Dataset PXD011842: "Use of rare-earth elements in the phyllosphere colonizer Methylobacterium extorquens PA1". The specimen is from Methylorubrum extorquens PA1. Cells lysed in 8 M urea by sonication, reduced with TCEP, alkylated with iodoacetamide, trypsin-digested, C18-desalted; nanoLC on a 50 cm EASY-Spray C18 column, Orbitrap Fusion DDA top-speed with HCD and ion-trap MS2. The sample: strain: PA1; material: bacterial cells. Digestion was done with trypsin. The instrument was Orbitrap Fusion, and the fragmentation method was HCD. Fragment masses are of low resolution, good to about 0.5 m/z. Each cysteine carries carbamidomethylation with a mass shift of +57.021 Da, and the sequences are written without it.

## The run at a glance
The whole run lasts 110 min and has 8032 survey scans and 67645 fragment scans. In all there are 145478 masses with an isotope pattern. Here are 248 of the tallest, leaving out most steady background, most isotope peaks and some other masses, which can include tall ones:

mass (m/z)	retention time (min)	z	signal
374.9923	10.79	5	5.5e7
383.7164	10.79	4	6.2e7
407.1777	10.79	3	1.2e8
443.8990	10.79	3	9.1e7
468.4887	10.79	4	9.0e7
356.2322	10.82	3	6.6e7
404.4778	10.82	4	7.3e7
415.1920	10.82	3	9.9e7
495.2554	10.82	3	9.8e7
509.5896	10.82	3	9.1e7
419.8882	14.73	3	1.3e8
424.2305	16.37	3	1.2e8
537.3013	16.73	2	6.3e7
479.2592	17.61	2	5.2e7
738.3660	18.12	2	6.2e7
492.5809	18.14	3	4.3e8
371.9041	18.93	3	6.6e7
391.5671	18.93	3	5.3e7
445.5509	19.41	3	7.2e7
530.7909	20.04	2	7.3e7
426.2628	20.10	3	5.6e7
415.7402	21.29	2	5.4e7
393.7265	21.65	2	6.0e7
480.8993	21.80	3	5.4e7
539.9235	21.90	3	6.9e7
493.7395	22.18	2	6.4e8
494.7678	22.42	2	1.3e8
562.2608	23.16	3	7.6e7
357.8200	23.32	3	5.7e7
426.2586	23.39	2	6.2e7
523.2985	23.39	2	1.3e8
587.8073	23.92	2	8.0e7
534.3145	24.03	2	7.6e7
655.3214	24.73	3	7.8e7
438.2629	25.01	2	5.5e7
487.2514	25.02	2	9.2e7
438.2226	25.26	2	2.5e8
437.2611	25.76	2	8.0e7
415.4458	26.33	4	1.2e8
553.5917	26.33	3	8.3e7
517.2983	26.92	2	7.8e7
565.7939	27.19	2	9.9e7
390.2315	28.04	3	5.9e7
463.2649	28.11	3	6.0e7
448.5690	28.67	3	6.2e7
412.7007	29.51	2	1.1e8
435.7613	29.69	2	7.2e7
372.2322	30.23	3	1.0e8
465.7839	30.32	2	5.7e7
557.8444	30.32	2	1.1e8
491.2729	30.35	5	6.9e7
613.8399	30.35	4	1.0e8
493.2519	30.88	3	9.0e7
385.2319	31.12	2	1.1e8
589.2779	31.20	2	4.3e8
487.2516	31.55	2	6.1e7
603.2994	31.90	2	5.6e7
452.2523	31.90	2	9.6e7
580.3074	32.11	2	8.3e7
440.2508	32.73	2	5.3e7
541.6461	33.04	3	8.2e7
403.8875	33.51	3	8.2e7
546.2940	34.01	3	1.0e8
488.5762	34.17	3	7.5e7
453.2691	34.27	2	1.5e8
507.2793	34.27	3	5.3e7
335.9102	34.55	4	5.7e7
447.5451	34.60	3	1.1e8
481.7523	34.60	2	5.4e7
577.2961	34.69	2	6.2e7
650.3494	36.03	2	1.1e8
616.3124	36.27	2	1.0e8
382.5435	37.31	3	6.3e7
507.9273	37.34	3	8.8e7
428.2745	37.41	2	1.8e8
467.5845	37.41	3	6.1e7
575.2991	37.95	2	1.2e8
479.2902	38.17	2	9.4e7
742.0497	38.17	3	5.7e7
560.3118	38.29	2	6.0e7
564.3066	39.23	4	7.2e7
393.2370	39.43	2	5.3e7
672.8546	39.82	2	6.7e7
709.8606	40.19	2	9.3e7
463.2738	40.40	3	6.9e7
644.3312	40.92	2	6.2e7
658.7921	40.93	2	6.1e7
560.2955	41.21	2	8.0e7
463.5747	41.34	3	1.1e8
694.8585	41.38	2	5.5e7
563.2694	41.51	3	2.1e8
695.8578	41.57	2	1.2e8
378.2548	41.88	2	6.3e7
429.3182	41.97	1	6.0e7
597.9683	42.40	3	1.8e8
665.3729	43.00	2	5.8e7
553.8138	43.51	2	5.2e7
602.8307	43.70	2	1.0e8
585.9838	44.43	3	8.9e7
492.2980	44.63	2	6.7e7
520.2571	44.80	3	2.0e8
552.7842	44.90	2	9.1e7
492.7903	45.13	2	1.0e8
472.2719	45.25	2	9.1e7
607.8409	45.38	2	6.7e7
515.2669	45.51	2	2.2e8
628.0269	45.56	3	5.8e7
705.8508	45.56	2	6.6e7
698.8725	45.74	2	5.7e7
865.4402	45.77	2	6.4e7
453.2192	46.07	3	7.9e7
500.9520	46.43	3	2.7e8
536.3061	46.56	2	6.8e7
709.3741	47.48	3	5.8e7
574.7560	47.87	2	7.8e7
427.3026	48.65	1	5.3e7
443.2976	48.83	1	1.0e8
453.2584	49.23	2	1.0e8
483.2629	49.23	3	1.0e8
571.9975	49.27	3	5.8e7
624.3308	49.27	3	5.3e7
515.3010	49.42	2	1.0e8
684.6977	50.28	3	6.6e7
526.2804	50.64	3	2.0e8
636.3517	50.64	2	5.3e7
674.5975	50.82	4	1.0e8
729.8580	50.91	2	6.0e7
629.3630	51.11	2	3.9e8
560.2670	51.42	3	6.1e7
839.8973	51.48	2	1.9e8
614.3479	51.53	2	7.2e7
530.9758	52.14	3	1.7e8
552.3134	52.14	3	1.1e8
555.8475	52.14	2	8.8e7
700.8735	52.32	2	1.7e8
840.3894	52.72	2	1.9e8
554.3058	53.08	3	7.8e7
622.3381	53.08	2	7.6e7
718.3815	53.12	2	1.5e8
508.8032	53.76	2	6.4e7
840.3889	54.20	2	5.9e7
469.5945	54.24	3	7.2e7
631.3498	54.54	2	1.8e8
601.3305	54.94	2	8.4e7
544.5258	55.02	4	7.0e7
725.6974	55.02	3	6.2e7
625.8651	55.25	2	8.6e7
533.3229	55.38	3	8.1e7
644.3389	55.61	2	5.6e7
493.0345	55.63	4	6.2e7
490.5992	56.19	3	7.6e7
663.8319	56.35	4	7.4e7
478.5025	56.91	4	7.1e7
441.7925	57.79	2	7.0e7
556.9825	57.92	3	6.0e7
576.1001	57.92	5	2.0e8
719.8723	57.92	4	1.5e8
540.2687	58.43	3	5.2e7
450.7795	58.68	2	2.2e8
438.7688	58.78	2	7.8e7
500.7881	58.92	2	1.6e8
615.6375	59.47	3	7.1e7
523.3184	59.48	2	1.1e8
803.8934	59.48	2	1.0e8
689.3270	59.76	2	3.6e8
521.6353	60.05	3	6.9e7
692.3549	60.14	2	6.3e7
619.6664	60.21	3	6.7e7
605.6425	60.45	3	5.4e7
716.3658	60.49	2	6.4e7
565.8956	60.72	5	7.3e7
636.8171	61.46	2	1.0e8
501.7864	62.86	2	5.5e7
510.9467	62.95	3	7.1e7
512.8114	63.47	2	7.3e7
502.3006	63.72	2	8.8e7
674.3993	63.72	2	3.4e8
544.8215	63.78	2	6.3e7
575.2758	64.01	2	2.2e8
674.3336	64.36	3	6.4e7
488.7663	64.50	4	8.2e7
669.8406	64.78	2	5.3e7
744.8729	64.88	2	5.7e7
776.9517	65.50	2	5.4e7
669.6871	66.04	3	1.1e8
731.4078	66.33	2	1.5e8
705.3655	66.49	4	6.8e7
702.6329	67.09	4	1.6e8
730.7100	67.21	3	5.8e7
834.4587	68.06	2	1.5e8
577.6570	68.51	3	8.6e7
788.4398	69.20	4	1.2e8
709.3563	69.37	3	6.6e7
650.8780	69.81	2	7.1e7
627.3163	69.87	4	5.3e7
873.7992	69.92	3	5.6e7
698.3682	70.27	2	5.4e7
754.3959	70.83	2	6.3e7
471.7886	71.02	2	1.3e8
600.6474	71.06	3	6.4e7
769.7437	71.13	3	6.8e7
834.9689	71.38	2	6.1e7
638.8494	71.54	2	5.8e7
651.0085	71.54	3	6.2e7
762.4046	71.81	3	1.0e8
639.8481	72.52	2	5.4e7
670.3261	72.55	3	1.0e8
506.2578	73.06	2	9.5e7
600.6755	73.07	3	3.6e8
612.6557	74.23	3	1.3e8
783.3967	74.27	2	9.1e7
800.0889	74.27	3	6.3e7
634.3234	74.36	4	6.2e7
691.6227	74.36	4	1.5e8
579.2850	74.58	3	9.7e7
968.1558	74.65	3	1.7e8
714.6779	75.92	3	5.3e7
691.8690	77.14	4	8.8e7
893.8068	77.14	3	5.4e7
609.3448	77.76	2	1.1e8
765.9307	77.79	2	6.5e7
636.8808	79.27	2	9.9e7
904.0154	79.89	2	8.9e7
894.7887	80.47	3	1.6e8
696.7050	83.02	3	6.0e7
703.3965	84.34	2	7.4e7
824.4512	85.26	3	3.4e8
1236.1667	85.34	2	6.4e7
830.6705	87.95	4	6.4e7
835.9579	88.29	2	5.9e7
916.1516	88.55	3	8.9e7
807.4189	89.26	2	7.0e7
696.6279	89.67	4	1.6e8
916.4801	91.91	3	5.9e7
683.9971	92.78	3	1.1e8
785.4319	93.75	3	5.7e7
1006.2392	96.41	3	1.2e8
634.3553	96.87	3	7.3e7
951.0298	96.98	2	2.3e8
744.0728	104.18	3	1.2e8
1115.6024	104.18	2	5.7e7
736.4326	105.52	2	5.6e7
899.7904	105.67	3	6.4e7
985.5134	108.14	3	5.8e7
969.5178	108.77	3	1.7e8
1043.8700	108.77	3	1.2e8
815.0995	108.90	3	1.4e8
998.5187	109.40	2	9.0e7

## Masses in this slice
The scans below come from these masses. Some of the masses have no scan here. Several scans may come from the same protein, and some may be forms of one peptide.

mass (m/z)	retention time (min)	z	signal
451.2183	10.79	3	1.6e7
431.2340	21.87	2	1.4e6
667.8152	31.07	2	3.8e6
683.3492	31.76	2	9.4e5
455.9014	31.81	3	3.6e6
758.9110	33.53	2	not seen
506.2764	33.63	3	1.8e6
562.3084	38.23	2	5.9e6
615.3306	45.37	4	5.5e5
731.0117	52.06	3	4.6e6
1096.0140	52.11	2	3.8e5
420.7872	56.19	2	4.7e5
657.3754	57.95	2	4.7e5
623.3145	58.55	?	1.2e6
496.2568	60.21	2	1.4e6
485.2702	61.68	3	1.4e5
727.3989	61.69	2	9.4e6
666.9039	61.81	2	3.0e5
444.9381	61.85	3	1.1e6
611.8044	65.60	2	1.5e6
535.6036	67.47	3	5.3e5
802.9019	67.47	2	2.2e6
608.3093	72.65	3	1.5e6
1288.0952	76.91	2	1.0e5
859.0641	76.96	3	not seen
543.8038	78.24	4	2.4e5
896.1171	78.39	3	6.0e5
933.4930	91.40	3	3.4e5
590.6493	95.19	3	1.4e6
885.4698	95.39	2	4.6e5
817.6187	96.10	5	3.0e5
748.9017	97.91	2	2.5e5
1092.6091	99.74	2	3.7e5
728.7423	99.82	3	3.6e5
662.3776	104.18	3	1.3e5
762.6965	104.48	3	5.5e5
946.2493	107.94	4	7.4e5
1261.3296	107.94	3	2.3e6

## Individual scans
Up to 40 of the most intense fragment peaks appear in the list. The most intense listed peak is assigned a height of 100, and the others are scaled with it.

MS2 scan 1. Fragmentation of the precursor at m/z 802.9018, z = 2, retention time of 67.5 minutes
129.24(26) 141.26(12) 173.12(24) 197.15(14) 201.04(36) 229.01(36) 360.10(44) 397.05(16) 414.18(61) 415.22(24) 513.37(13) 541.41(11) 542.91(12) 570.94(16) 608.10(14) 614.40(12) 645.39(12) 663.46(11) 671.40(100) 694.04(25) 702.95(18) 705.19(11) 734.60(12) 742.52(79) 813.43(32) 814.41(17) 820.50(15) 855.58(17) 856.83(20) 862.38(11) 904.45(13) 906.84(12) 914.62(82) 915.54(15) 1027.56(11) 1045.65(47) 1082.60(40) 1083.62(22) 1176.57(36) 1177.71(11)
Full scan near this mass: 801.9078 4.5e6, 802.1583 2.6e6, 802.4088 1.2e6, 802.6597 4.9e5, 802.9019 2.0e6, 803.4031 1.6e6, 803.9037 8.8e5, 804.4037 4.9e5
Ions assigned:
414.18 → y4
513.37 → y5
614.40 → y6
671.40 → y7
742.52 → y8
813.43 → y9
914.62 → y10
1045.65 → y11
1176.57 → y12
702.95 → y14++
201.04 → b2
1027.56 → y11-H2O
694.04 → y14-H2O++
173.12 → a2
814.41 → y9 iso1
915.54 → y10 iso1
1177.71 → y12 iso1
Top candidate: SLPMMMTAAGTVPAAR
Chance of being right: 99%
Source protein: NAD(P) transhydrogenase subunit alpha part 1 (KEC54_15500, A0AAX3WBF7, Methylorubrum extorquens)

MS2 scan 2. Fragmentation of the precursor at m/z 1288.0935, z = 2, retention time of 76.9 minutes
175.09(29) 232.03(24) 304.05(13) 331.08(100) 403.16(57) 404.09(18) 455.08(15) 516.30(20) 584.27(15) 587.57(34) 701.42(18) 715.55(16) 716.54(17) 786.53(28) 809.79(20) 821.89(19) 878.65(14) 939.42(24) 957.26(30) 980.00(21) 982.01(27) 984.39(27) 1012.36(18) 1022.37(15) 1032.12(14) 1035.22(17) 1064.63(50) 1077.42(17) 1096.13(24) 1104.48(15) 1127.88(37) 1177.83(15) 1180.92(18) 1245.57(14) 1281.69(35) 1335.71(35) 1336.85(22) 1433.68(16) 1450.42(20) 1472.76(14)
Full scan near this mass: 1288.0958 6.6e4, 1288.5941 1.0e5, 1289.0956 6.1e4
Ions assigned:
175.09 → y1
304.05 → y2
403.16 → y3
516.30 → y4
587.57 → y5
715.55 → y6
786.53 → y7
1064.63 → y9
1177.83 → y10
1335.71 → y12
232.03 → b2
331.08 → b3
701.42 → b6
1433.68 → y13-NH3
404.09 → y3 iso1
1336.85 → y12 iso1
Top candidate: CAVIEQCTYDGTIYDAQAIVER
Chance of being right: 99%
Source protein: Amino acid decarboxylase (BK022_18620, A0A1S1P1F1, Methylorubrum extorquens)

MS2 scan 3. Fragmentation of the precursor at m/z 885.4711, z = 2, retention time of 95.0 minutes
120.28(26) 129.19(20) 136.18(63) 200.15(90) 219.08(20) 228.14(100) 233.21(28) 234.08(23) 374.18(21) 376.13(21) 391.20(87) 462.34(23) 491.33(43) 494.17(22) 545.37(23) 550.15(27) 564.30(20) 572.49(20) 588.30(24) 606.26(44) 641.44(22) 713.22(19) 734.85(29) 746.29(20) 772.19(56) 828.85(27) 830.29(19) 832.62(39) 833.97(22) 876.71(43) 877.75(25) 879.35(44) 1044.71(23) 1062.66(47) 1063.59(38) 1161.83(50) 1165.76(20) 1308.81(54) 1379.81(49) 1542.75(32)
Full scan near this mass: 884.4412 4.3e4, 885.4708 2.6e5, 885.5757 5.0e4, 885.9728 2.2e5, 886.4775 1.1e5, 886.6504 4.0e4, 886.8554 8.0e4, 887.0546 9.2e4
Ions assigned:
491.33 → y4
606.26 → y5
832.62 → y7
1062.66 → y9
1161.83 → y10
1308.81 → y11
1379.81 → y12
1542.75 → y13
772.19 → y13++
828.85 → y14++
228.14 → b2
391.20 → b3
462.34 → b4
129.19 → y1-H2O
588.30 → y5-H2O
1044.71 → y9-H2O
572.49 → y10-H2O++
374.18 → b3-NH3
200.15 → a2
876.71 → precursor-H2O++
120.28 → immonium F
136.18 → immonium Y
1063.59 → y9 iso1
Top candidate: NLYAFVETLIDKESK
Chance of being right: 99%
Source protein: NAD(P) transhydrogenase subunit alpha part 1 (KEC54_15500, A0AAX3WBF7, Methylorubrum extorquens)

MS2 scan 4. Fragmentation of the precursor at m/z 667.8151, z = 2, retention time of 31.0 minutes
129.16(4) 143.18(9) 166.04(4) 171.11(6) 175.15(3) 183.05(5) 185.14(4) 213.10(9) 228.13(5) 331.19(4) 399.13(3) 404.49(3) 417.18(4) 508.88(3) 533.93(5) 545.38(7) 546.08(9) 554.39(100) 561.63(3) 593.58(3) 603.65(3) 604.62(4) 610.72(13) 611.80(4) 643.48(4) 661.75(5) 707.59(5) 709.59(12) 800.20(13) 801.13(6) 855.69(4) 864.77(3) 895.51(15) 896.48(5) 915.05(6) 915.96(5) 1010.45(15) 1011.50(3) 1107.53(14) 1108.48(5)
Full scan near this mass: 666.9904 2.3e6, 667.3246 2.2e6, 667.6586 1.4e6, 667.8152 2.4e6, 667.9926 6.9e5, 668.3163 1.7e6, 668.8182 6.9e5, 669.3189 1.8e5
Ions assigned:
417.18 → y5
546.08 → y6
709.59 → y7
895.51 → y9
1010.45 → y10
1107.53 → y11
554.39 → y11++
228.13 → b3
399.13 → y5-H2O
896.48 → y9 iso1
1011.50 → y10 iso1
1108.48 → y11 iso1
Top candidate: AGVPDGEYEAAGAK
Chance of being right: 99%
Source protein: NAD(P) transhydrogenase subunit alpha part 1 (KEC54_15500, A0AAX3WBF7, Methylorubrum extorquens)

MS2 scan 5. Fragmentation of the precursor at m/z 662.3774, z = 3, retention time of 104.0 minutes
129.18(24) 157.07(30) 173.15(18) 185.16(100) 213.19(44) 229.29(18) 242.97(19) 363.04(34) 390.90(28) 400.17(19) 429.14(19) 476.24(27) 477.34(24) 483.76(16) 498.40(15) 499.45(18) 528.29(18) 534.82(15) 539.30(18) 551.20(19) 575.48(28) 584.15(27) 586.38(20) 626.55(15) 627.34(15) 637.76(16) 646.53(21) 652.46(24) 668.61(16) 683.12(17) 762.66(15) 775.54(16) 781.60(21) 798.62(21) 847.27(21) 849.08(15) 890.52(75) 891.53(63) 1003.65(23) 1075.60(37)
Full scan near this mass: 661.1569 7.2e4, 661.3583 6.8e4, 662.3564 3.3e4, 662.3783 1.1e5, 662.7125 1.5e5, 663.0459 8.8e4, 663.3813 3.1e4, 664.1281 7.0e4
Ions assigned:
363.04 → y3
476.24 → y4
575.48 → y5
646.53 → y6
775.54 → y7
890.52 → y8
1003.65 → y9
213.19 → b2
498.40 → b5
626.55 → b6
798.62 → b8
129.18 → y1-H2O
781.60 → b8-NH3
185.16 → a2
Top candidate: VITALQTALAIDEAVISEK
Chance of being right: 99%
Source protein: Methyl-accepting chemotaxis receptor/sensory transducer (TK0001_0150, A0A2N9AHU0, Methylorubrum extorquens)

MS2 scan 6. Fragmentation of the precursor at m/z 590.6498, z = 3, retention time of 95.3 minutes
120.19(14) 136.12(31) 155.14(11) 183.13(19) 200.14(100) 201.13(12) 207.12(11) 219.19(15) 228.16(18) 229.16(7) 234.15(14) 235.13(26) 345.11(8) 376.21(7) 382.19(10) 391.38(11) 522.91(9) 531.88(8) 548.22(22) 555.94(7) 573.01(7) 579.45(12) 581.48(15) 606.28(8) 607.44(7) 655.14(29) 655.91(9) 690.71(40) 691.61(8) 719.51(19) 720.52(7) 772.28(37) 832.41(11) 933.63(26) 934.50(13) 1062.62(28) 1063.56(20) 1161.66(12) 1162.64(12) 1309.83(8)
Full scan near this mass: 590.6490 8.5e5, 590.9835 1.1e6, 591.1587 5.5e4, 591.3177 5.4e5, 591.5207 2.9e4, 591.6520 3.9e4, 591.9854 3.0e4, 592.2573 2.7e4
The same neutral mass as scan 3, at another charge and at about the same time. The peaks in common include scan 3's b2, b3, y5, y7, y9, y10 and y13++.
Ions assigned:
234.15 → y2
606.28 → y5
719.51 → y6
832.41 → y7
933.63 → y8
1062.62 → y9
531.88 → y9++
1161.66 → y10
581.48 → y10++
655.14 → y11++
690.71 → y12++
772.28 → y13++
228.16 → b2
391.38 → b3
522.91 → y9-H2O++
200.14 → a2
120.19 → immonium F
136.12 → immonium Y
720.52 → y6 iso1
934.50 → y8 iso1
1063.56 → y9 iso1
Top candidate: NLYAFVETLIDKESK
Chance of being right: 99%
Source protein: NAD(P) transhydrogenase subunit alpha part 1 (KEC54_15500, A0AAX3WBF7, Methylorubrum extorquens)

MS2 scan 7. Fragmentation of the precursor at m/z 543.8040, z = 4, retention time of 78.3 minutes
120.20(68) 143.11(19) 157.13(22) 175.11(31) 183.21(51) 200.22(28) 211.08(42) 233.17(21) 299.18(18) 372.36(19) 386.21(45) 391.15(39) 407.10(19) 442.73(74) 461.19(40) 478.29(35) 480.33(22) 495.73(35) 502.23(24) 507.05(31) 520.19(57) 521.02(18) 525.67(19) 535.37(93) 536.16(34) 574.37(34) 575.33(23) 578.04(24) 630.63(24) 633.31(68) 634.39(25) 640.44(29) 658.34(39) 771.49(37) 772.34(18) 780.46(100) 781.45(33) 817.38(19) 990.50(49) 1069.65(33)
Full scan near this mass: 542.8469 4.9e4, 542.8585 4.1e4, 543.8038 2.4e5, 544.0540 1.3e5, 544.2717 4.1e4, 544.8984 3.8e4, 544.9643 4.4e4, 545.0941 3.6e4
Ions assigned:
175.11 → y1
391.15 → y3
520.19 → y4
633.31 → y5
780.46 → y6
990.50 → y8
495.73 → y8++
143.11 → b2
658.34 → b7
771.49 → b8
386.21 → b8++
442.73 → b9++
478.29 → b10++
507.05 → b11++
1069.65 → b12
535.37 → b12++
640.44 → b14++
157.13 → y1-H2O
502.23 → y4-H2O
200.22 → b4-H2O++
120.20 → immonium F
521.02 → y4 iso1
634.39 → y5 iso1
772.34 → b8 iso1
781.45 → y6 iso1
Top candidate: AAHHGALLLAGGIPIFLETDR
Chance of being right: 99%
Source protein: Amino acid decarboxylase (BK022_18620, A0A1S1P1F1, Methylorubrum extorquens)

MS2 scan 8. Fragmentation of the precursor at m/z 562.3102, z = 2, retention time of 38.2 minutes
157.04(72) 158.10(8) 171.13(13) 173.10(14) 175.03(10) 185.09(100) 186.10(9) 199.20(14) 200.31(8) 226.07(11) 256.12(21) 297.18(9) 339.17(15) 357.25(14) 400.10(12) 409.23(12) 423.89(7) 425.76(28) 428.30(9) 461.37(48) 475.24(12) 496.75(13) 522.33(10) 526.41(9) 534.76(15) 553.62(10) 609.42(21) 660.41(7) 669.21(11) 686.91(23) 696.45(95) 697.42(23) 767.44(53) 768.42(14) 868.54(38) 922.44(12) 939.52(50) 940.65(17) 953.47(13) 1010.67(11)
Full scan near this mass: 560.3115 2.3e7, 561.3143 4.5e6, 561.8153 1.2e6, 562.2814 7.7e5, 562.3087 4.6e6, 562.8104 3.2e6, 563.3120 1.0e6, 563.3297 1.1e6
Ions assigned:
175.03 → y1
409.23 → y3
522.33 → y4
609.42 → y5
696.45 → y6
767.44 → y7
868.54 → y8
939.52 → y9
1010.67 → y10
185.09 → b2
256.12 → b3
357.25 → b4
428.30 → b5
922.44 → y9-NH3
461.37 → y9-H2O++
339.17 → b4-H2O
157.04 → a2 or y1-H2O
553.62 → precursor-H2O++
768.42 → y7 iso1
940.65 → y9 iso1
Top candidate: LAATASSLYAR
Chance of being right: 99%
Source protein: NAD(P) transhydrogenase subunit alpha part 1 (KEC54_15500, A0AAX3WBF7, Methylorubrum extorquens)

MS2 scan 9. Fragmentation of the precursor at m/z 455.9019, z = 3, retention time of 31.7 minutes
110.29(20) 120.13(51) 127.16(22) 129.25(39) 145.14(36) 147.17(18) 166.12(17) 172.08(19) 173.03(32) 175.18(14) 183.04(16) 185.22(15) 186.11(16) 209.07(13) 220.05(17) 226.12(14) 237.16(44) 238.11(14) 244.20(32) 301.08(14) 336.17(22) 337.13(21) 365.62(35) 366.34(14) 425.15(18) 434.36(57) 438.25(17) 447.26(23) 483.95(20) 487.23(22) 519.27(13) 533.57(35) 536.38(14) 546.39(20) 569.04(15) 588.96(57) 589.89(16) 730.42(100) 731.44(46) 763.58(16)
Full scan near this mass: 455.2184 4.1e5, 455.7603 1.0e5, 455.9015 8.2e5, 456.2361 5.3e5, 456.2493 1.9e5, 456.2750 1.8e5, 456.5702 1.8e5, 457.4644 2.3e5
Ions assigned:
147.17 → y1
244.20 → y2
519.27 → y4
730.42 → y6
365.62 → y6++
434.36 → y7++
483.95 → y8++
533.57 → y9++
173.03 → b2
301.08 → b3
129.25 → y1-H2O
226.12 → y2-H2O
145.14 → a2
110.29 → immonium H
120.13 → immonium F
731.44 → y6 iso1
Top candidate: DGQVVHPNFQPK
Chance of being right: 99%
Source protein: NAD(P) transhydrogenase subunit alpha part 1 (KEC54_15500, A0AAX3WBF7, Methylorubrum extorquens)

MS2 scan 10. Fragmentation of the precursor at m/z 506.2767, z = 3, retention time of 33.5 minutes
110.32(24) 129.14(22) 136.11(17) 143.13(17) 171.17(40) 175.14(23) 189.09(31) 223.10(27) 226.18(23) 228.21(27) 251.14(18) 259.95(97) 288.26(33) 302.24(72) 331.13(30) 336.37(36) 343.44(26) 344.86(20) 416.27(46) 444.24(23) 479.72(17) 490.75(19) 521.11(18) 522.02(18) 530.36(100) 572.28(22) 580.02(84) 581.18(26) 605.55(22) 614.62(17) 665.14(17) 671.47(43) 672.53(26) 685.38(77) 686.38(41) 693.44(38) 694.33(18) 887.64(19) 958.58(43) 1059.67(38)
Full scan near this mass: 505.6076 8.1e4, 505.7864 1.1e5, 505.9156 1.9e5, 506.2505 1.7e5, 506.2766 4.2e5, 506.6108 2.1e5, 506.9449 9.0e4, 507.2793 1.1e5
Ions assigned:
416.27 → y4
572.28 → y5
671.47 → y6
336.37 → y6++
887.64 → y8
444.24 → y8++
958.58 → y9
479.72 → y9++
1059.67 → y10
530.36 → y10++
580.02 → y11++
665.14 → y13++
693.44 → y14++
189.09 → b2
129.14 → y1-H2O
302.24 → y3-NH3
Top candidate: MGAVVTATDVRPATK
Chance of being right: 99%
Source protein: NAD(P) transhydrogenase subunit alpha part 1 (KEC54_15500, A0AAX3WBF7, Methylorubrum extorquens)

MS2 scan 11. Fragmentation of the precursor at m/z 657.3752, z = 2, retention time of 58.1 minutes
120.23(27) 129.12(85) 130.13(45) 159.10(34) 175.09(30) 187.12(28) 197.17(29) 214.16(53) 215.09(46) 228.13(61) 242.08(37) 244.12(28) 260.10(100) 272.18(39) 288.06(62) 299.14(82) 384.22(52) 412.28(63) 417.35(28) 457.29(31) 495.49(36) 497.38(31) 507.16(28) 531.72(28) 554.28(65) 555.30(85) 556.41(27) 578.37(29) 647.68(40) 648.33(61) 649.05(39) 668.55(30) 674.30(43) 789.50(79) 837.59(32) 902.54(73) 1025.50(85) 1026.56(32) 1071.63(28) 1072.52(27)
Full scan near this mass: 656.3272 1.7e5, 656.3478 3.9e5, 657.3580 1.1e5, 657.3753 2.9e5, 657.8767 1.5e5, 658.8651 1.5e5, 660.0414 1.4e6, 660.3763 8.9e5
Ions assigned:
417.35 → y4
674.30 → y7
789.50 → y8
902.54 → y9
228.13 → b3
299.14 → b4
412.28 → b5
129.12 → y1-H2O
497.38 → a6
648.33 → precursor-H2O++
Top candidate: GGIALIDGTVAAQK
Chance of being right: 90%
Source protein: DNA helicase RecQ (BK022_04245, A0A1S1PAM2, Methylorubrum extorquens)

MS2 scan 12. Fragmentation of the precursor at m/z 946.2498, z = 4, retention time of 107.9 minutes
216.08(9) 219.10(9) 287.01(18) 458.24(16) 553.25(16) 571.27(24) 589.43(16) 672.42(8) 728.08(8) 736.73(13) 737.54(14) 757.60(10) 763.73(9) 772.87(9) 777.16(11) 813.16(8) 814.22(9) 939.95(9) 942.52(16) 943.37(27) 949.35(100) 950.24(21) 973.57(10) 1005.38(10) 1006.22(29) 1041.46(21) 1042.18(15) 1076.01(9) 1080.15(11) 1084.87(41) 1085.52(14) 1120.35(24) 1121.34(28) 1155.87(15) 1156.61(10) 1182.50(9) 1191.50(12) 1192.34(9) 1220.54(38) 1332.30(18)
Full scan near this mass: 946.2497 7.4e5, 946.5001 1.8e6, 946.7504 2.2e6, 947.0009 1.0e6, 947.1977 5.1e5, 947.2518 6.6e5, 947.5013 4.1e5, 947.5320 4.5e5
Ions assigned:
757.60 → y7
973.57 → y9
949.35 → y17++
1041.46 → y19++
1084.87 → y20++
1155.87 → y22++
1191.50 → y23++
589.43 → b6
943.37 → b21++
1156.61 → b25++
458.24 → b5-H2O
571.27 → b6-H2O
672.42 → b7-H2O
1120.35 → y21++ or b12
Top candidate: STDATITGGTNTPALAAASAIPAEEIDRLTDDIVVALK
Chance of being right: 90%
Source protein: SUF system Fe-S cluster assembly protein (BK022_19175, A0A1S1P2B2, Methylorubrum extorquens)

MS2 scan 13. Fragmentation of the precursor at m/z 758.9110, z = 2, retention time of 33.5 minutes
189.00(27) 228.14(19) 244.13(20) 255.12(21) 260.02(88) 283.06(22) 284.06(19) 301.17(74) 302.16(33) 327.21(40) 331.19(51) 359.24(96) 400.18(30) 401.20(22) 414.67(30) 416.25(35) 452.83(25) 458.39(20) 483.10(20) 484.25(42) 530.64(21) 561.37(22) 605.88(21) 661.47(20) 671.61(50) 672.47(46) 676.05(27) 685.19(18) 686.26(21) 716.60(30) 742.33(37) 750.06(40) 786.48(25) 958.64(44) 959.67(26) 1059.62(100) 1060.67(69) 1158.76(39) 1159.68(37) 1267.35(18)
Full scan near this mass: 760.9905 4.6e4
The same neutral mass as scan 10, at another charge and at about the same time. Recurring here: that scan's b2, y4, y6, y9, y10 and y10++.
Ions assigned:
416.25 → y4
671.61 → y6
786.48 → y7
958.64 → y9
1059.62 → y10
530.64 → y10++
1158.76 → y11
189.00 → b2
260.02 → b3
359.24 → b4
458.39 → b5
331.19 → a4
750.06 → precursor-H2O++
959.67 → y9 iso1
1060.67 → y10 iso1
Top candidate: MGAVVTATDVRPATK
Chance of being right: 99%
Source protein: NAD(P) transhydrogenase subunit alpha part 1 (KEC54_15500, A0AAX3WBF7, Methylorubrum extorquens)

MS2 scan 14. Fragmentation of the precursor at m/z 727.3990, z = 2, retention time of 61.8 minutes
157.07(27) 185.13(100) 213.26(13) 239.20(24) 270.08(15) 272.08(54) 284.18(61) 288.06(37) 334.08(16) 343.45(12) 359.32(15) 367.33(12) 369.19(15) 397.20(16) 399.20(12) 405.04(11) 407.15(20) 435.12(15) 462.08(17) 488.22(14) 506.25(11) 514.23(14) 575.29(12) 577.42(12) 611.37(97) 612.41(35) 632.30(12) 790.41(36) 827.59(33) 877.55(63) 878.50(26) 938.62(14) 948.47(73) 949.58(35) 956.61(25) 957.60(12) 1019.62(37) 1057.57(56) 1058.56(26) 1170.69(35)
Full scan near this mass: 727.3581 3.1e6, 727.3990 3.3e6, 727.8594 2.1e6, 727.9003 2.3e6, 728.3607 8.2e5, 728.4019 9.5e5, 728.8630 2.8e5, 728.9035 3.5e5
Ions assigned:
272.08 → y2
514.23 → y4
611.37 → y5
827.59 → y7
956.61 → y8
1057.57 → y9
1170.69 → y10
185.13 → b2
284.18 → b3
397.20 → b4
369.19 → a4
157.07 → a2 or y1-H2O
612.41 → y5 iso1
957.60 → y8 iso1
1058.56 → y9 iso1
Top candidate: IAVLTETDPIEPR
Chance of being right: 99%
Source protein: NAD(P) transhydrogenase subunit alpha part 1 (KEC54_15500, A0AAX3WBF7, Methylorubrum extorquens)

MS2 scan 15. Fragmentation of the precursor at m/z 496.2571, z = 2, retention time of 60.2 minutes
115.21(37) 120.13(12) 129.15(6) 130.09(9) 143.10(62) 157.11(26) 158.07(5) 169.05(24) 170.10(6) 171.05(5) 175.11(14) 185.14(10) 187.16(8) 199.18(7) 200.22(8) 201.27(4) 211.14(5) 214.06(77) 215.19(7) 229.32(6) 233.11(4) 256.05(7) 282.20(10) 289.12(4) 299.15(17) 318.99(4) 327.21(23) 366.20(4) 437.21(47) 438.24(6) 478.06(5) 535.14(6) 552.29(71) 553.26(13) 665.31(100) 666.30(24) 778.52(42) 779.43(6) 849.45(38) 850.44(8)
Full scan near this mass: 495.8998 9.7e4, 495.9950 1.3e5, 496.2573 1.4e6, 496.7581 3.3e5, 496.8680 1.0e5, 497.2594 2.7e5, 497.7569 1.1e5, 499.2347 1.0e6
Ions assigned:
175.11 → y1
437.21 → y3
552.29 → y4
665.31 → y5
778.52 → y6
849.45 → y7
143.10 → b2
214.06 → b3
327.21 → b4
157.11 → y1-H2O
289.12 → y2-NH3
535.14 → y4-NH3
115.21 → a2
299.15 → a4
438.24 → y3 iso1
553.26 → y4 iso1
666.30 → y5 iso1
779.43 → y6 iso1
850.44 → y7 iso1
Top candidate: AAALIDMMR
Chance of being right: 99%
Source protein: Amino acid decarboxylase (BK022_18620, A0A1S1P1F1, Methylorubrum extorquens)

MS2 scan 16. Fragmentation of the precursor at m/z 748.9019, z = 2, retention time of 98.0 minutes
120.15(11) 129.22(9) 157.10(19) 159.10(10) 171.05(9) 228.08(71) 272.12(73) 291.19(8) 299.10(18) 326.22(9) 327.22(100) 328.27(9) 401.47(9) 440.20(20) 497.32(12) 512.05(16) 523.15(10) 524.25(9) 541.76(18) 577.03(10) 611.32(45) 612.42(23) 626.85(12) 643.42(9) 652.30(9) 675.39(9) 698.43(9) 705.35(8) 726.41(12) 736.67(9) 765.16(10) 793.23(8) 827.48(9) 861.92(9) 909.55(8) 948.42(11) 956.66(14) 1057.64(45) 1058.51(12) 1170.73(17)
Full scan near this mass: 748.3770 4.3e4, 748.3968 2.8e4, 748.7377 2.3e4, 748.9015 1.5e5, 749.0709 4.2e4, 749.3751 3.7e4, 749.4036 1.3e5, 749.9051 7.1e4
Relative to scan 14, the neutral mass is about 43.01 Da heavier. The peaks in common include that scan's y2, y5, y7, y8, y9 and y10. Shifted by that mass: that scan's b2 to 228.08, b3 to 327.22, b4 to 440.20.
Ions assigned:
272.12 → y2
401.47 → y3
611.32 → y5
726.41 → y6
827.48 → y7
956.66 → y8
1057.64 → y9
1170.73 → y10
157.10 → b1
228.08 → b2
327.22 → b3
440.20 → b4
497.32 → y4-NH3
577.03 → y10-H2O++
523.15 → b5-H2O
652.30 → b6-H2O
129.22 → a1
299.10 → a3
612.42 → y5 iso1
1058.51 → y9 iso1
Top candidate: (+43.01)-IAVLTETDPIEPR
Chance of being right: 90%
Source protein: NAD(P) transhydrogenase subunit alpha part 1 (KEC54_15500, A0AAX3WBF7, Methylorubrum extorquens)

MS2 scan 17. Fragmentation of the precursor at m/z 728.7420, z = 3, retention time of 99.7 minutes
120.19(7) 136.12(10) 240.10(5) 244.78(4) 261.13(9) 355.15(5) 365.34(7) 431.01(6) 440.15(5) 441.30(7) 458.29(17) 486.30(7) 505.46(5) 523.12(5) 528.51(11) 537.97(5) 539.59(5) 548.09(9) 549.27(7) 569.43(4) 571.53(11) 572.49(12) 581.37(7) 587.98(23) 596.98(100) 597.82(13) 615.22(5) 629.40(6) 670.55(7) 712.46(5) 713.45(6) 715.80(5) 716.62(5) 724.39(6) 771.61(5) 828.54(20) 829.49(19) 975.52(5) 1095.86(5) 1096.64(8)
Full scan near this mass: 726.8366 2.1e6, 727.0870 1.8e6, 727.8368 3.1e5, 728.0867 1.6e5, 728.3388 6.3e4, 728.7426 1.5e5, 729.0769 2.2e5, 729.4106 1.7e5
Ions assigned:
458.29 → y4
571.53 → y5
771.61 → y7
828.54 → y8
1095.86 → y11
548.09 → y11++
596.98 → y12++
486.30 → b5
441.30 → y4-NH3
587.98 → y12-H2O++
712.46 → b7-H2O
136.12 → immonium Y
Top candidate: VATTLMLVYPPGIGTVLPGER
Chance of being right: 90%
Source protein: Amino acid decarboxylase (BK022_18620, A0A1S1P1F1, Methylorubrum extorquens)

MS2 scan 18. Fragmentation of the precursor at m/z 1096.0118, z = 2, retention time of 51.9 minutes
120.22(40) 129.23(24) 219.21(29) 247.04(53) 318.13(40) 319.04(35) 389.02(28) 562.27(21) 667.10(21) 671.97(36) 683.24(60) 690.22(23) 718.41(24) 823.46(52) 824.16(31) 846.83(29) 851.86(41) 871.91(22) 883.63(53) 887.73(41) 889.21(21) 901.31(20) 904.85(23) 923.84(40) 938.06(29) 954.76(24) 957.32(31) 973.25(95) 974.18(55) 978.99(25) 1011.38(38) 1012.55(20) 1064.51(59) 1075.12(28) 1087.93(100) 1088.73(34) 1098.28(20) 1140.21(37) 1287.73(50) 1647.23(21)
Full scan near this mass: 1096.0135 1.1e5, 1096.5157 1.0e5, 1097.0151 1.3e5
Ions assigned:
683.24 → y7
1011.38 → y10
823.46 → y15++
887.73 → y16++
973.25 → y18++
247.04 → b2
318.13 → b3
690.22 → b12++
219.21 → a2
1087.93 → precursor-NH3++
1012.55 → y10 iso1
Top candidate: FVAVEDDEFKQAETSGGYAK
Chance of being right: 90%
Source protein: NAD(P) transhydrogenase subunit alpha part 1 (KEC54_15500, A0AAX3WBF7, Methylorubrum extorquens)

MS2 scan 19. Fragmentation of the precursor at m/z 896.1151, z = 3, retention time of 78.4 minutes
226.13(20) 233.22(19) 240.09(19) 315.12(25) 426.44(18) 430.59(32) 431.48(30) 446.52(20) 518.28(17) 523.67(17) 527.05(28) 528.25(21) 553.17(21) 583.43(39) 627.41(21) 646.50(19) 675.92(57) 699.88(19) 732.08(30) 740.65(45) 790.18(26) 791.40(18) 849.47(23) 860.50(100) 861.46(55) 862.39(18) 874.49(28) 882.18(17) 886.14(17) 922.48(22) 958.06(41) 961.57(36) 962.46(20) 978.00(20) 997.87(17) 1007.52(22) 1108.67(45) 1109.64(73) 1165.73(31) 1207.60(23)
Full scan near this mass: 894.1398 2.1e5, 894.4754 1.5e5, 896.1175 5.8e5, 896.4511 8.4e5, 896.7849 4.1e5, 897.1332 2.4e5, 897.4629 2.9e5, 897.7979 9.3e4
Ions assigned: nothing assigned
Top candidate: unidentified

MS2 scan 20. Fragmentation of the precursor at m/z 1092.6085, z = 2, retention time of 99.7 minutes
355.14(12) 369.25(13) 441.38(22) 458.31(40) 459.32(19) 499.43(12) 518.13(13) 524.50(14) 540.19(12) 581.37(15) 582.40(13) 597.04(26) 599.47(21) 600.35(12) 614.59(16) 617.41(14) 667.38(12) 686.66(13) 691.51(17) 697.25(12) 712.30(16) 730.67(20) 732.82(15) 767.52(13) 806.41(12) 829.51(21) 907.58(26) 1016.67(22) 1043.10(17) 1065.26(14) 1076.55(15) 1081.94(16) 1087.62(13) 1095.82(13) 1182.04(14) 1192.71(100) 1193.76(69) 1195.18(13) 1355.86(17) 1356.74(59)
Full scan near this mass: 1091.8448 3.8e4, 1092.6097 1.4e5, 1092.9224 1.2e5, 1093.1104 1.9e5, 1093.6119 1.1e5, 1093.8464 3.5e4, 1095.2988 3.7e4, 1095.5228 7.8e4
The same neutral mass as scan 17, at another charge and at about the same time. The peaks in common include that scan's y4, y11 and y12++.
Ions assigned:
458.31 → y4
1095.82 → y11
1192.71 → y12
597.04 → y12++
1355.86 → y13
1043.10 → y20++
617.41 → b6
829.51 → b8
1356.74 → b13
599.47 → b6-H2O
1193.76 → y12 iso1
Top candidate: VATTLMLVYPPGIGTVLPGER
Chance of being right: 90%
Source protein: Amino acid decarboxylase (BK022_18620, A0A1S1P1F1, Methylorubrum extorquens)

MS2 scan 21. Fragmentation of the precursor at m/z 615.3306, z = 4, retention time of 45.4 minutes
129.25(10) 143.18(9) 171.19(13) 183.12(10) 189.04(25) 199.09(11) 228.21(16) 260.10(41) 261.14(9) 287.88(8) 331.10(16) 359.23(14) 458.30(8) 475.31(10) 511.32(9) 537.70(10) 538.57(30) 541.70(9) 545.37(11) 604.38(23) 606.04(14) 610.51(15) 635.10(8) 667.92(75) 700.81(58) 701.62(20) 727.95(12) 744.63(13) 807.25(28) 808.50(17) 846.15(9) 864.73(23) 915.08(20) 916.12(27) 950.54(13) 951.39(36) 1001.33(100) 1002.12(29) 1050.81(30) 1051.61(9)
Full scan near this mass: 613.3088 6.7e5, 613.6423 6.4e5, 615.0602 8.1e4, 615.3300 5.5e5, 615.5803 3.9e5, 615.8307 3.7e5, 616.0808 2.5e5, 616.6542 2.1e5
Against scan 10, the neutral mass is about 941.49 Da heavier. Shared peaks include scan 10's b2. Moved by the same mass, divided by the ion's charge: scan 10's y6++ to 807.25 (y15++ here), y8++ to 915.08 (y17++ here), y9++ to 950.54 (y18++ here), y10++ to 1001.33 (y19++ here), y11++ to 1050.81 (y20++ here).
Ions assigned:
475.31 → y5
604.38 → y6
807.25 → y15++
538.57 → y15+++
864.73 → y16++
915.08 → y17++
610.51 → y17+++
950.54 → y18++
1001.33 → y19++
667.92 → y19+++
1050.81 → y20++
700.81 → y20+++
189.04 → b2
260.10 → b3
359.23 → b4
458.30 → b5
Top candidate: MGAVVTATDVRPATKEQVESLGAK
Chance of being right: 90%
Source protein: NAD(P) transhydrogenase subunit alpha part 1 (KEC54_15500, A0AAX3WBF7, Methylorubrum extorquens)

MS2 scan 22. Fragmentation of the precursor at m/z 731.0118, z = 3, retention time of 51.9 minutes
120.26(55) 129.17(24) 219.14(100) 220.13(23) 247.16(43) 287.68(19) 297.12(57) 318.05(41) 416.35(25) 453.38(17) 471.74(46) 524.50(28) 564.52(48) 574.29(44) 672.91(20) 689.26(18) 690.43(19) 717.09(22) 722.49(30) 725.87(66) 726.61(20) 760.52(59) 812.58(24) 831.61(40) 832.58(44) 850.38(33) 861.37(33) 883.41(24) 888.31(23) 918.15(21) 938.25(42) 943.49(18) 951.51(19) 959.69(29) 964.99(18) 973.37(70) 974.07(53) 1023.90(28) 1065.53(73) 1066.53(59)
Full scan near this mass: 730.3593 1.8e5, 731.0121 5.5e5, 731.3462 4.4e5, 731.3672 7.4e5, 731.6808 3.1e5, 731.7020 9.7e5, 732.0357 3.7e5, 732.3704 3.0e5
Same neutral mass as scan 18, in a different charge state and at about the same time. The peaks in common include that scan's b2, b3, b12++ and y18++.
Ions assigned:
812.58 → y8
883.41 → y9
973.37 → y18++
247.16 → b2
318.05 → b3
453.38 → b8++
690.43 → b12++
129.17 → y1-H2O
219.14 → a2
120.26 → immonium F
Top candidate: FVAVEDDEFKQAETSGGYAK
Chance of being right: 90%
Source protein: NAD(P) transhydrogenase subunit alpha part 1 (KEC54_15500, A0AAX3WBF7, Methylorubrum extorquens)

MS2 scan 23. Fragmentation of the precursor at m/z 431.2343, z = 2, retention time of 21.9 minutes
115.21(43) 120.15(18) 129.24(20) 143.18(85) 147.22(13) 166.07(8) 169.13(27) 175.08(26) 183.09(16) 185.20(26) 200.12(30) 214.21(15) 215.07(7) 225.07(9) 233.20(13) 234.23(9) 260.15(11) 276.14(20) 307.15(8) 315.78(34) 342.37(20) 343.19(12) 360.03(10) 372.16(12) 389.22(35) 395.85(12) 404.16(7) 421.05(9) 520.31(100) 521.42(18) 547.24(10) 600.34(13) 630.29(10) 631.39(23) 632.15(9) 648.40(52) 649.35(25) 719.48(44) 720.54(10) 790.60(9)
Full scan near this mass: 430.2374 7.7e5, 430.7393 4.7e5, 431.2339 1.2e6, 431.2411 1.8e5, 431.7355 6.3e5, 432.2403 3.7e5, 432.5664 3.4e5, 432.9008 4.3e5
Ions assigned:
175.08 → y1
276.14 → y2
389.22 → y3
520.31 → y4
648.40 → y5
719.48 → y6
790.60 → y7
395.85 → y7++
143.18 → b2
214.21 → b3
342.37 → b4
630.29 → y5-H2O
631.39 → y5-NH3
115.21 → a2
521.42 → y4 iso1
649.35 → y5 iso1
720.54 → y6 iso1
Top candidate: AAAQMLTR
Chance of being right: 99%
Source protein: Amino acid decarboxylase (BK022_18620, A0A1S1P1F1, Methylorubrum extorquens)

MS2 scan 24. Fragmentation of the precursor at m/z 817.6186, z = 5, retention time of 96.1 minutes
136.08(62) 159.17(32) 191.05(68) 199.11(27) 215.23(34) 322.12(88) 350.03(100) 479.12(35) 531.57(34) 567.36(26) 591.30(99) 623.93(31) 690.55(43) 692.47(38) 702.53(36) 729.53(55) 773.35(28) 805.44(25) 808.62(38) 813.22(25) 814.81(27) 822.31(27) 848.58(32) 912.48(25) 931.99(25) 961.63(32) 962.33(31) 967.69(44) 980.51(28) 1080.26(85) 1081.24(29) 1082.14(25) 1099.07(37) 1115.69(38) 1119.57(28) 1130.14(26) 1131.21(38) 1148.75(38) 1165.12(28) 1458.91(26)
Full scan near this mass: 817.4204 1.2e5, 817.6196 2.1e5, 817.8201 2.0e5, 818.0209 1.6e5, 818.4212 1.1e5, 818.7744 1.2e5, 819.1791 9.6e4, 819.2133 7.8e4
Ions assigned:
591.30 → y5
692.47 → y6
805.44 → y7
623.93 → y11++
729.53 → y13++
1080.26 → y20++
1115.69 → y21++
350.03 → b2
479.12 → b3
773.35 → b6-NH3
322.12 → a2
1131.21 → y32+++ or b31+++
1165.12 → y22++ or b32+++
136.08 → immonium Y
159.17 → immonium W
Top candidate: YWELTPGAAWHGFTHVAPGFAITDPNKLTVLTPGFDR via the M+1 peak
Chance of being right: 90%
Source protein: Amino acid decarboxylase (BK022_18620, A0A1S1P1F1, Methylorubrum extorquens)

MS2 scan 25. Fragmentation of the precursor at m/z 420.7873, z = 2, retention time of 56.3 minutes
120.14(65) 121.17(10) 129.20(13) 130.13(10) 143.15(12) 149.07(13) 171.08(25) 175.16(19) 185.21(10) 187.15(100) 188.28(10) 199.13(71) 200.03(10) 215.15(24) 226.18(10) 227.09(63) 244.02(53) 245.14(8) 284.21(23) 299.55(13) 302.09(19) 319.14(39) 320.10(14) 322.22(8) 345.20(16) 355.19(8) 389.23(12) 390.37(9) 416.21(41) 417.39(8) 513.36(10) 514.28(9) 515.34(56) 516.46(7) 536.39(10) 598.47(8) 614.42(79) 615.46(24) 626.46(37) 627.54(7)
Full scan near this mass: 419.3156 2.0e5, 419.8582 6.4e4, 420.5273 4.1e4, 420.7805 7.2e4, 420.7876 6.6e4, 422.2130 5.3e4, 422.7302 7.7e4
Ions assigned:
175.16 → y1
345.20 → y3
416.21 → y4
515.34 → y5
614.42 → y6
227.09 → b2
215.15 → y2-NH3
199.13 → a2
417.39 → y4 iso1
516.46 → y5 iso1
615.46 → y6 iso1
Top candidate: LLVVAIGR
Chance of being right: 99%
Source protein: Ribosomal RNA large subunit methyltransferase H (rlmH, A9W528, Methylorubrum extorquens)

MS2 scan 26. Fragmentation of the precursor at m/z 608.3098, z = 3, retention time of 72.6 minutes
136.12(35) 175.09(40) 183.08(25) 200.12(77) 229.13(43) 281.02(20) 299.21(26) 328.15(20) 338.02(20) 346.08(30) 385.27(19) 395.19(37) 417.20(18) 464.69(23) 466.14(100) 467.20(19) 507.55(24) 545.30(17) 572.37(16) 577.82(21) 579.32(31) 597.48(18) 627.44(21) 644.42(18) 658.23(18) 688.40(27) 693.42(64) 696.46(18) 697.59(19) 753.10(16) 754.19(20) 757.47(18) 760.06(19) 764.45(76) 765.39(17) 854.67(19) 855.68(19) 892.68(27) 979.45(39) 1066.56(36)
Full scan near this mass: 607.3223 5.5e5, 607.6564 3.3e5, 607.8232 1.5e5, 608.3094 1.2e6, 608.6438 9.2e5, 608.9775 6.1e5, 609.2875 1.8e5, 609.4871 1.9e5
Ions assigned:
175.09 → y1
395.19 → y3
579.32 → y5
693.42 → y6
764.45 → y7
979.45 → y9
1066.56 → y10
697.59 → y13++
200.12 → b2
299.21 → b3
545.30 → b5
644.42 → b6
757.47 → b7
688.40 → y13-H2O++
183.08 → b2-NH3
466.14 → y4 or b9++
136.12 → immonium Y
765.39 → y7 iso1
Top candidate: AQVMDVLSSQANLAGYR
Chance of being right: 99%
Source protein: NAD(P) transhydrogenase subunit alpha part 1 (KEC54_15500, A0AAX3WBF7, Methylorubrum extorquens)

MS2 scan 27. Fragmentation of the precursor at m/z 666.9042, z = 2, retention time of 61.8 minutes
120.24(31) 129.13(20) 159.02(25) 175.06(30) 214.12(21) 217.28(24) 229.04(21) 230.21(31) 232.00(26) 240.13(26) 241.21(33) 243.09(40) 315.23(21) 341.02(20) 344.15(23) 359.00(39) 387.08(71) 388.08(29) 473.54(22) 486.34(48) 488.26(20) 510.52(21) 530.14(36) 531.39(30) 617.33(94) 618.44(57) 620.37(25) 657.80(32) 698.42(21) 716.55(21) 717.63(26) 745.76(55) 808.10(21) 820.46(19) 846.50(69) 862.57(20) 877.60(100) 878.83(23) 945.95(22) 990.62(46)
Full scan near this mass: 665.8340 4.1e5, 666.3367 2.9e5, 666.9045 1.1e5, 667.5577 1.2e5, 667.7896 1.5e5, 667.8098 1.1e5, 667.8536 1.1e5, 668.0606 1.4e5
Ions assigned:
175.06 → y1
620.37 → y5
877.60 → y8
990.62 → y9
129.13 → b2
230.21 → b3
716.55 → y6-NH3
315.23 → a4
657.80 → precursor-H2O++
120.24 → immonium F
Top candidate: AGTLISGLVAFKR
Chance of being right: 98%
Source protein: Amino acid decarboxylase (BK022_18620, A0A1S1P1F1, Methylorubrum extorquens)

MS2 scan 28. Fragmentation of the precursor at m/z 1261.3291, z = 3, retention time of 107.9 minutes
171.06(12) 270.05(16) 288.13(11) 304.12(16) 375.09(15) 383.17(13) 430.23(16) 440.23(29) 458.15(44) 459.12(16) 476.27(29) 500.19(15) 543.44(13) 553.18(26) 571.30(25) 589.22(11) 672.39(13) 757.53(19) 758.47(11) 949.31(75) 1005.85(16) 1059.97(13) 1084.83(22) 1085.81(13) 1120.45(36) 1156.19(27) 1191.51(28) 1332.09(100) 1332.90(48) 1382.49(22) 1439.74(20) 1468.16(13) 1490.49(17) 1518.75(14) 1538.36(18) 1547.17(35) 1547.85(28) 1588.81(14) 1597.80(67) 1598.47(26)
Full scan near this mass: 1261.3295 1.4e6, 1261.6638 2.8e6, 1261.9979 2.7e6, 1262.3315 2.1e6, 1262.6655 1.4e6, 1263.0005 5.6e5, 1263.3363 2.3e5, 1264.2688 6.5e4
The same neutral mass as scan 12, at another charge and at about the same time. Recurring here: scan 12's b6, y7, y17++, y20++ and y23++.
Ions assigned:
430.23 → y4
757.53 → y7
949.31 → y17++
1005.85 → y18++
1084.83 → y20++
1191.51 → y23++
1332.09 → y26++
1382.49 → y27++
1439.74 → y28++
1518.75 → y30++
1547.17 → y31++
304.12 → b3
375.09 → b4
476.27 → b5
589.22 → b6
171.06 → b2-H2O
458.15 → b5-H2O
571.30 → b6-H2O
672.39 → b7-H2O
1120.45 → b12 or y21++
1588.81 → y32-NH3++ or y32-H2O++
1597.80 → y32++ or b18-NH3
459.12 → b5-H2O iso1
758.47 → y7 iso1
Top candidate: STDATITGGTNTPALAAASAIPAEEIDRLTDDIVVALK
Chance of being right: 90%
Source protein: SUF system Fe-S cluster assembly protein (BK022_19175, A0A1S1P2B2, Methylorubrum extorquens)

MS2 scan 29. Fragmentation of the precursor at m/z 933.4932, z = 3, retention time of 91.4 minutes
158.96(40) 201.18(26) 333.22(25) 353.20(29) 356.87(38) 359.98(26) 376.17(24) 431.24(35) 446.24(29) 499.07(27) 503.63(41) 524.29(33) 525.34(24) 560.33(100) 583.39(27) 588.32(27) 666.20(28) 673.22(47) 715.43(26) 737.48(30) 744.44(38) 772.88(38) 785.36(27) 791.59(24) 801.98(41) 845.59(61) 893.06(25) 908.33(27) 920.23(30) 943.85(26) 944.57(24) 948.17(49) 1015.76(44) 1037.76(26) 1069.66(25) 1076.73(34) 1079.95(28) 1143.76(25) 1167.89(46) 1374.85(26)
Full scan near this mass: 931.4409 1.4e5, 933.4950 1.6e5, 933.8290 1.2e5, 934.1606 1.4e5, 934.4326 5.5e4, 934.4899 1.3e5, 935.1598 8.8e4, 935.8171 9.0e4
Ions assigned:
333.22 → y3
446.24 → y4
503.63 → y5
560.33 → y6
673.22 → y7
744.44 → y8
845.59 → y9
944.57 → y10
1015.76 → y11
1143.76 → y12
715.43 → y16++
431.24 → b4
Top candidate: ATEEISGQIAQIQGATGQAVTAIGGITGR
Chance of being right: 90%
Source protein: Methyl-accepting chemotaxis receptor/sensory transducer (TK0001_0150, A0A2N9AHU0, Methylorubrum extorquens)

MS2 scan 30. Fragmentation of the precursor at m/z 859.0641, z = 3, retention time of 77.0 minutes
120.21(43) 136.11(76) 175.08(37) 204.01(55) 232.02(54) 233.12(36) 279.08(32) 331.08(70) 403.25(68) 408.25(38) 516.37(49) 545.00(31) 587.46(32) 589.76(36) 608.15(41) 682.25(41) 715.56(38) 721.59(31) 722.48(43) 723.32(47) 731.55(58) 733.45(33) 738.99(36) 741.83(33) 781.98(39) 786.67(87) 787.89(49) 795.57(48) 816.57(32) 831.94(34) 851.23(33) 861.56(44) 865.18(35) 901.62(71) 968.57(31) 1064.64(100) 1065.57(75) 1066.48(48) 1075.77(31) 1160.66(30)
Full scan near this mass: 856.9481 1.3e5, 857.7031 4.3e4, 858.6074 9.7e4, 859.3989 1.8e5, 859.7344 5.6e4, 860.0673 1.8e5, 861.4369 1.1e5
Same neutral mass as scan 2, at another charge and at about the same time. The peaks in common include scan 2's b3, y1, y3, y4, y5, y6, y7 and y9.
Ions assigned:
175.08 → y1
403.25 → y3
516.37 → y4
587.46 → y5
715.56 → y6
786.67 → y7
901.62 → y8
1064.64 → y9
232.02 → b2
331.08 → b3
861.56 → b7
204.01 → a2
136.11 → immonium Y
1065.57 → y9 iso1
Top candidate: CAVIEQCTYDGTIYDAQAIVER
Chance of being right: 99%
Source protein: Amino acid decarboxylase (BK022_18620, A0A1S1P1F1, Methylorubrum extorquens)

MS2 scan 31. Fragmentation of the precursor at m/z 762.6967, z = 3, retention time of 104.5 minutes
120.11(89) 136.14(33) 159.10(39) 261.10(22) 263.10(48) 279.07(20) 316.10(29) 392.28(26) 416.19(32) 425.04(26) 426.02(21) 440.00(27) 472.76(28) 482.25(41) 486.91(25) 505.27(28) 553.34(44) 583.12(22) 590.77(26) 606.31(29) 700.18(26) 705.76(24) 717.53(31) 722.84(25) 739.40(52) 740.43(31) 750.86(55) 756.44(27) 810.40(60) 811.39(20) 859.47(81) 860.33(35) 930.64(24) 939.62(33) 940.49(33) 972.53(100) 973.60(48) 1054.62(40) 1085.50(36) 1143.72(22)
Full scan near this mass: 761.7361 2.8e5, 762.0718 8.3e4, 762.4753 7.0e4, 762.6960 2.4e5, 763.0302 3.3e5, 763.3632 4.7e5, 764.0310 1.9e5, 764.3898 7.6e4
Ions assigned:
482.25 → y4
553.34 → y5
739.40 → y6
810.40 → y7
939.62 → y8
1054.62 → y9
859.47 → b7
972.53 → b8
486.91 → b8++
1085.50 → b9
261.10 → y2-NH3
120.11 → immonium F
136.14 → immonium Y
159.10 → immonium W
740.43 → y6 iso1
811.39 → y7 iso1
860.33 → b7 iso1
973.60 → b8 iso1
Top candidate: IGHLCDYILFDEAWAGFMK
Chance of being right: 99%
Source protein: Amino acid decarboxylase (BK022_18620, A0A1S1P1F1, Methylorubrum extorquens)

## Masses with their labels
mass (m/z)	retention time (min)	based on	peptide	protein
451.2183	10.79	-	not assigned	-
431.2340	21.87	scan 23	AAAQMLTR	Amino acid decarboxylase (A0A1S1P1F1)
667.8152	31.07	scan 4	AGVPDGEYEAAGAK	NAD(P) transhydrogenase subunit alpha part 1 (A0AAX3WBF7)
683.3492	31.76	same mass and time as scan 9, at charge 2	DGQVVHPNFQPK	NAD(P) transhydrogenase subunit alpha part 1 (A0AAX3WBF7)
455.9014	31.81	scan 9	DGQVVHPNFQPK	NAD(P) transhydrogenase subunit alpha part 1 (A0AAX3WBF7)
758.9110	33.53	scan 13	MGAVVTATDVRPATK	NAD(P) transhydrogenase subunit alpha part 1 (A0AAX3WBF7)
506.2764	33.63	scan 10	MGAVVTATDVRPATK	NAD(P) transhydrogenase subunit alpha part 1 (A0AAX3WBF7)
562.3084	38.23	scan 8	LAATASSLYAR	NAD(P) transhydrogenase subunit alpha part 1 (A0AAX3WBF7)
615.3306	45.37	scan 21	MGAVVTATDVRPATKEQVESLGAK	NAD(P) transhydrogenase subunit alpha part 1 (A0AAX3WBF7)
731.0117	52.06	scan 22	FVAVEDDEFKQAETSGGYAK	NAD(P) transhydrogenase subunit alpha part 1 (A0AAX3WBF7)
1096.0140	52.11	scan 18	FVAVEDDEFKQAETSGGYAK	NAD(P) transhydrogenase subunit alpha part 1 (A0AAX3WBF7)
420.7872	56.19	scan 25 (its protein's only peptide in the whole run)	LLVVAIGR	rlmH (rests on one peptide)
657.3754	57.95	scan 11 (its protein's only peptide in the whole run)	GGIALIDGTVAAQK	DNA helicase RecQ (A0A1S1PAM2) (rests on one peptide)
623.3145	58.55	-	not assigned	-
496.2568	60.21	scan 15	AAALIDMMR	Amino acid decarboxylase (A0A1S1P1F1)
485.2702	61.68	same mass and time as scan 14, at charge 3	IAVLTETDPIEPR	NAD(P) transhydrogenase subunit alpha part 1 (A0AAX3WBF7)
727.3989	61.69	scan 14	IAVLTETDPIEPR	NAD(P) transhydrogenase subunit alpha part 1 (A0AAX3WBF7)
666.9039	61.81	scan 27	AGTLISGLVAFKR	Amino acid decarboxylase (A0A1S1P1F1)
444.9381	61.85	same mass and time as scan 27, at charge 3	AGTLISGLVAFKR	Amino acid decarboxylase (A0A1S1P1F1)
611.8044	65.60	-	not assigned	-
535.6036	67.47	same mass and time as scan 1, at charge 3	SLPMMMTAAGTVPAAR	NAD(P) transhydrogenase subunit alpha part 1 (A0AAX3WBF7)
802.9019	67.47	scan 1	SLPMMMTAAGTVPAAR	NAD(P) transhydrogenase subunit alpha part 1 (A0AAX3WBF7)
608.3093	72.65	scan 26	AQVMDVLSSQANLAGYR	NAD(P) transhydrogenase subunit alpha part 1 (A0AAX3WBF7)
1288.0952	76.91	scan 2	CAVIEQCTYDGTIYDAQAIVER	Amino acid decarboxylase (A0A1S1P1F1)
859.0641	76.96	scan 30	CAVIEQCTYDGTIYDAQAIVER	Amino acid decarboxylase (A0A1S1P1F1)
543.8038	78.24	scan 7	AAHHGALLLAGGIPIFLETDR	Amino acid decarboxylase (A0A1S1P1F1)
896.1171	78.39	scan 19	not assigned	-
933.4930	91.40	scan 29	ATEEISGQIAQIQGATGQAVTAIGGITGR	Methyl-accepting chemotaxis receptor/sensory transducer (A0A2N9AHU0)
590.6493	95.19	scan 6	NLYAFVETLIDKESK	NAD(P) transhydrogenase subunit alpha part 1 (A0AAX3WBF7)
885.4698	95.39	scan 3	NLYAFVETLIDKESK	NAD(P) transhydrogenase subunit alpha part 1 (A0AAX3WBF7)
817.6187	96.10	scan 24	YWELTPGAAWHGFTHVAPGFAITDPNKLTVLTPGFDR via the M+1 peak	Amino acid decarboxylase (A0A1S1P1F1)
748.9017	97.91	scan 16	(+43.01)-IAVLTETDPIEPR	NAD(P) transhydrogenase subunit alpha part 1 (A0AAX3WBF7)
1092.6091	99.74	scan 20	VATTLMLVYPPGIGTVLPGER	Amino acid decarboxylase (A0A1S1P1F1)
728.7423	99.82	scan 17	VATTLMLVYPPGIGTVLPGER	Amino acid decarboxylase (A0A1S1P1F1)
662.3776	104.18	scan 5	VITALQTALAIDEAVISEK	Methyl-accepting chemotaxis receptor/sensory transducer (A0A2N9AHU0)
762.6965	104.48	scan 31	IGHLCDYILFDEAWAGFMK	Amino acid decarboxylase (A0A1S1P1F1)
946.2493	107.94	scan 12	STDATITGGTNTPALAAASAIPAEEIDRLTDDIVVALK	SUF system Fe-S cluster assembly protein (A0A1S1P2B2)
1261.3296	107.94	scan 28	STDATITGGTNTPALAAASAIPAEEIDRLTDDIVVALK	SUF system Fe-S cluster assembly protein (A0A1S1P2B2)

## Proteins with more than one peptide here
- Scans 1, 3, 4, 6, 8, 9, 10, 13, 14, 16, 18, 21, 22 and 26: 10 peptides of NAD(P) transhydrogenase subunit alpha part 1 (KEC54_15500, A0AAX3WBF7, Methylorubrum extorquens). These scans cover residues 3-15, 43-56, 126-142, 154-169, 189-232, 323-348 and 367-378 of its 379 residues.
- Scans 2, 7, 15, 17, 20, 23, 24, 27, 30 and 31: 8 peptides of Amino acid decarboxylase (BK022_18620, A0A1S1P1F1, Methylorubrum extorquens). These scans cover residues 75-83, 259-279, 322-362, 525-561, 608-620, 686-693 and 708-728 of its 781 residues.
- Scans 5 and 29: 2 peptides of Methyl-accepting chemotaxis receptor/sensory transducer (TK0001_0150, A0A2N9AHU0, Methylorubrum extorquens). These scans cover residues 53-71 and 449-477 of its 565 residues.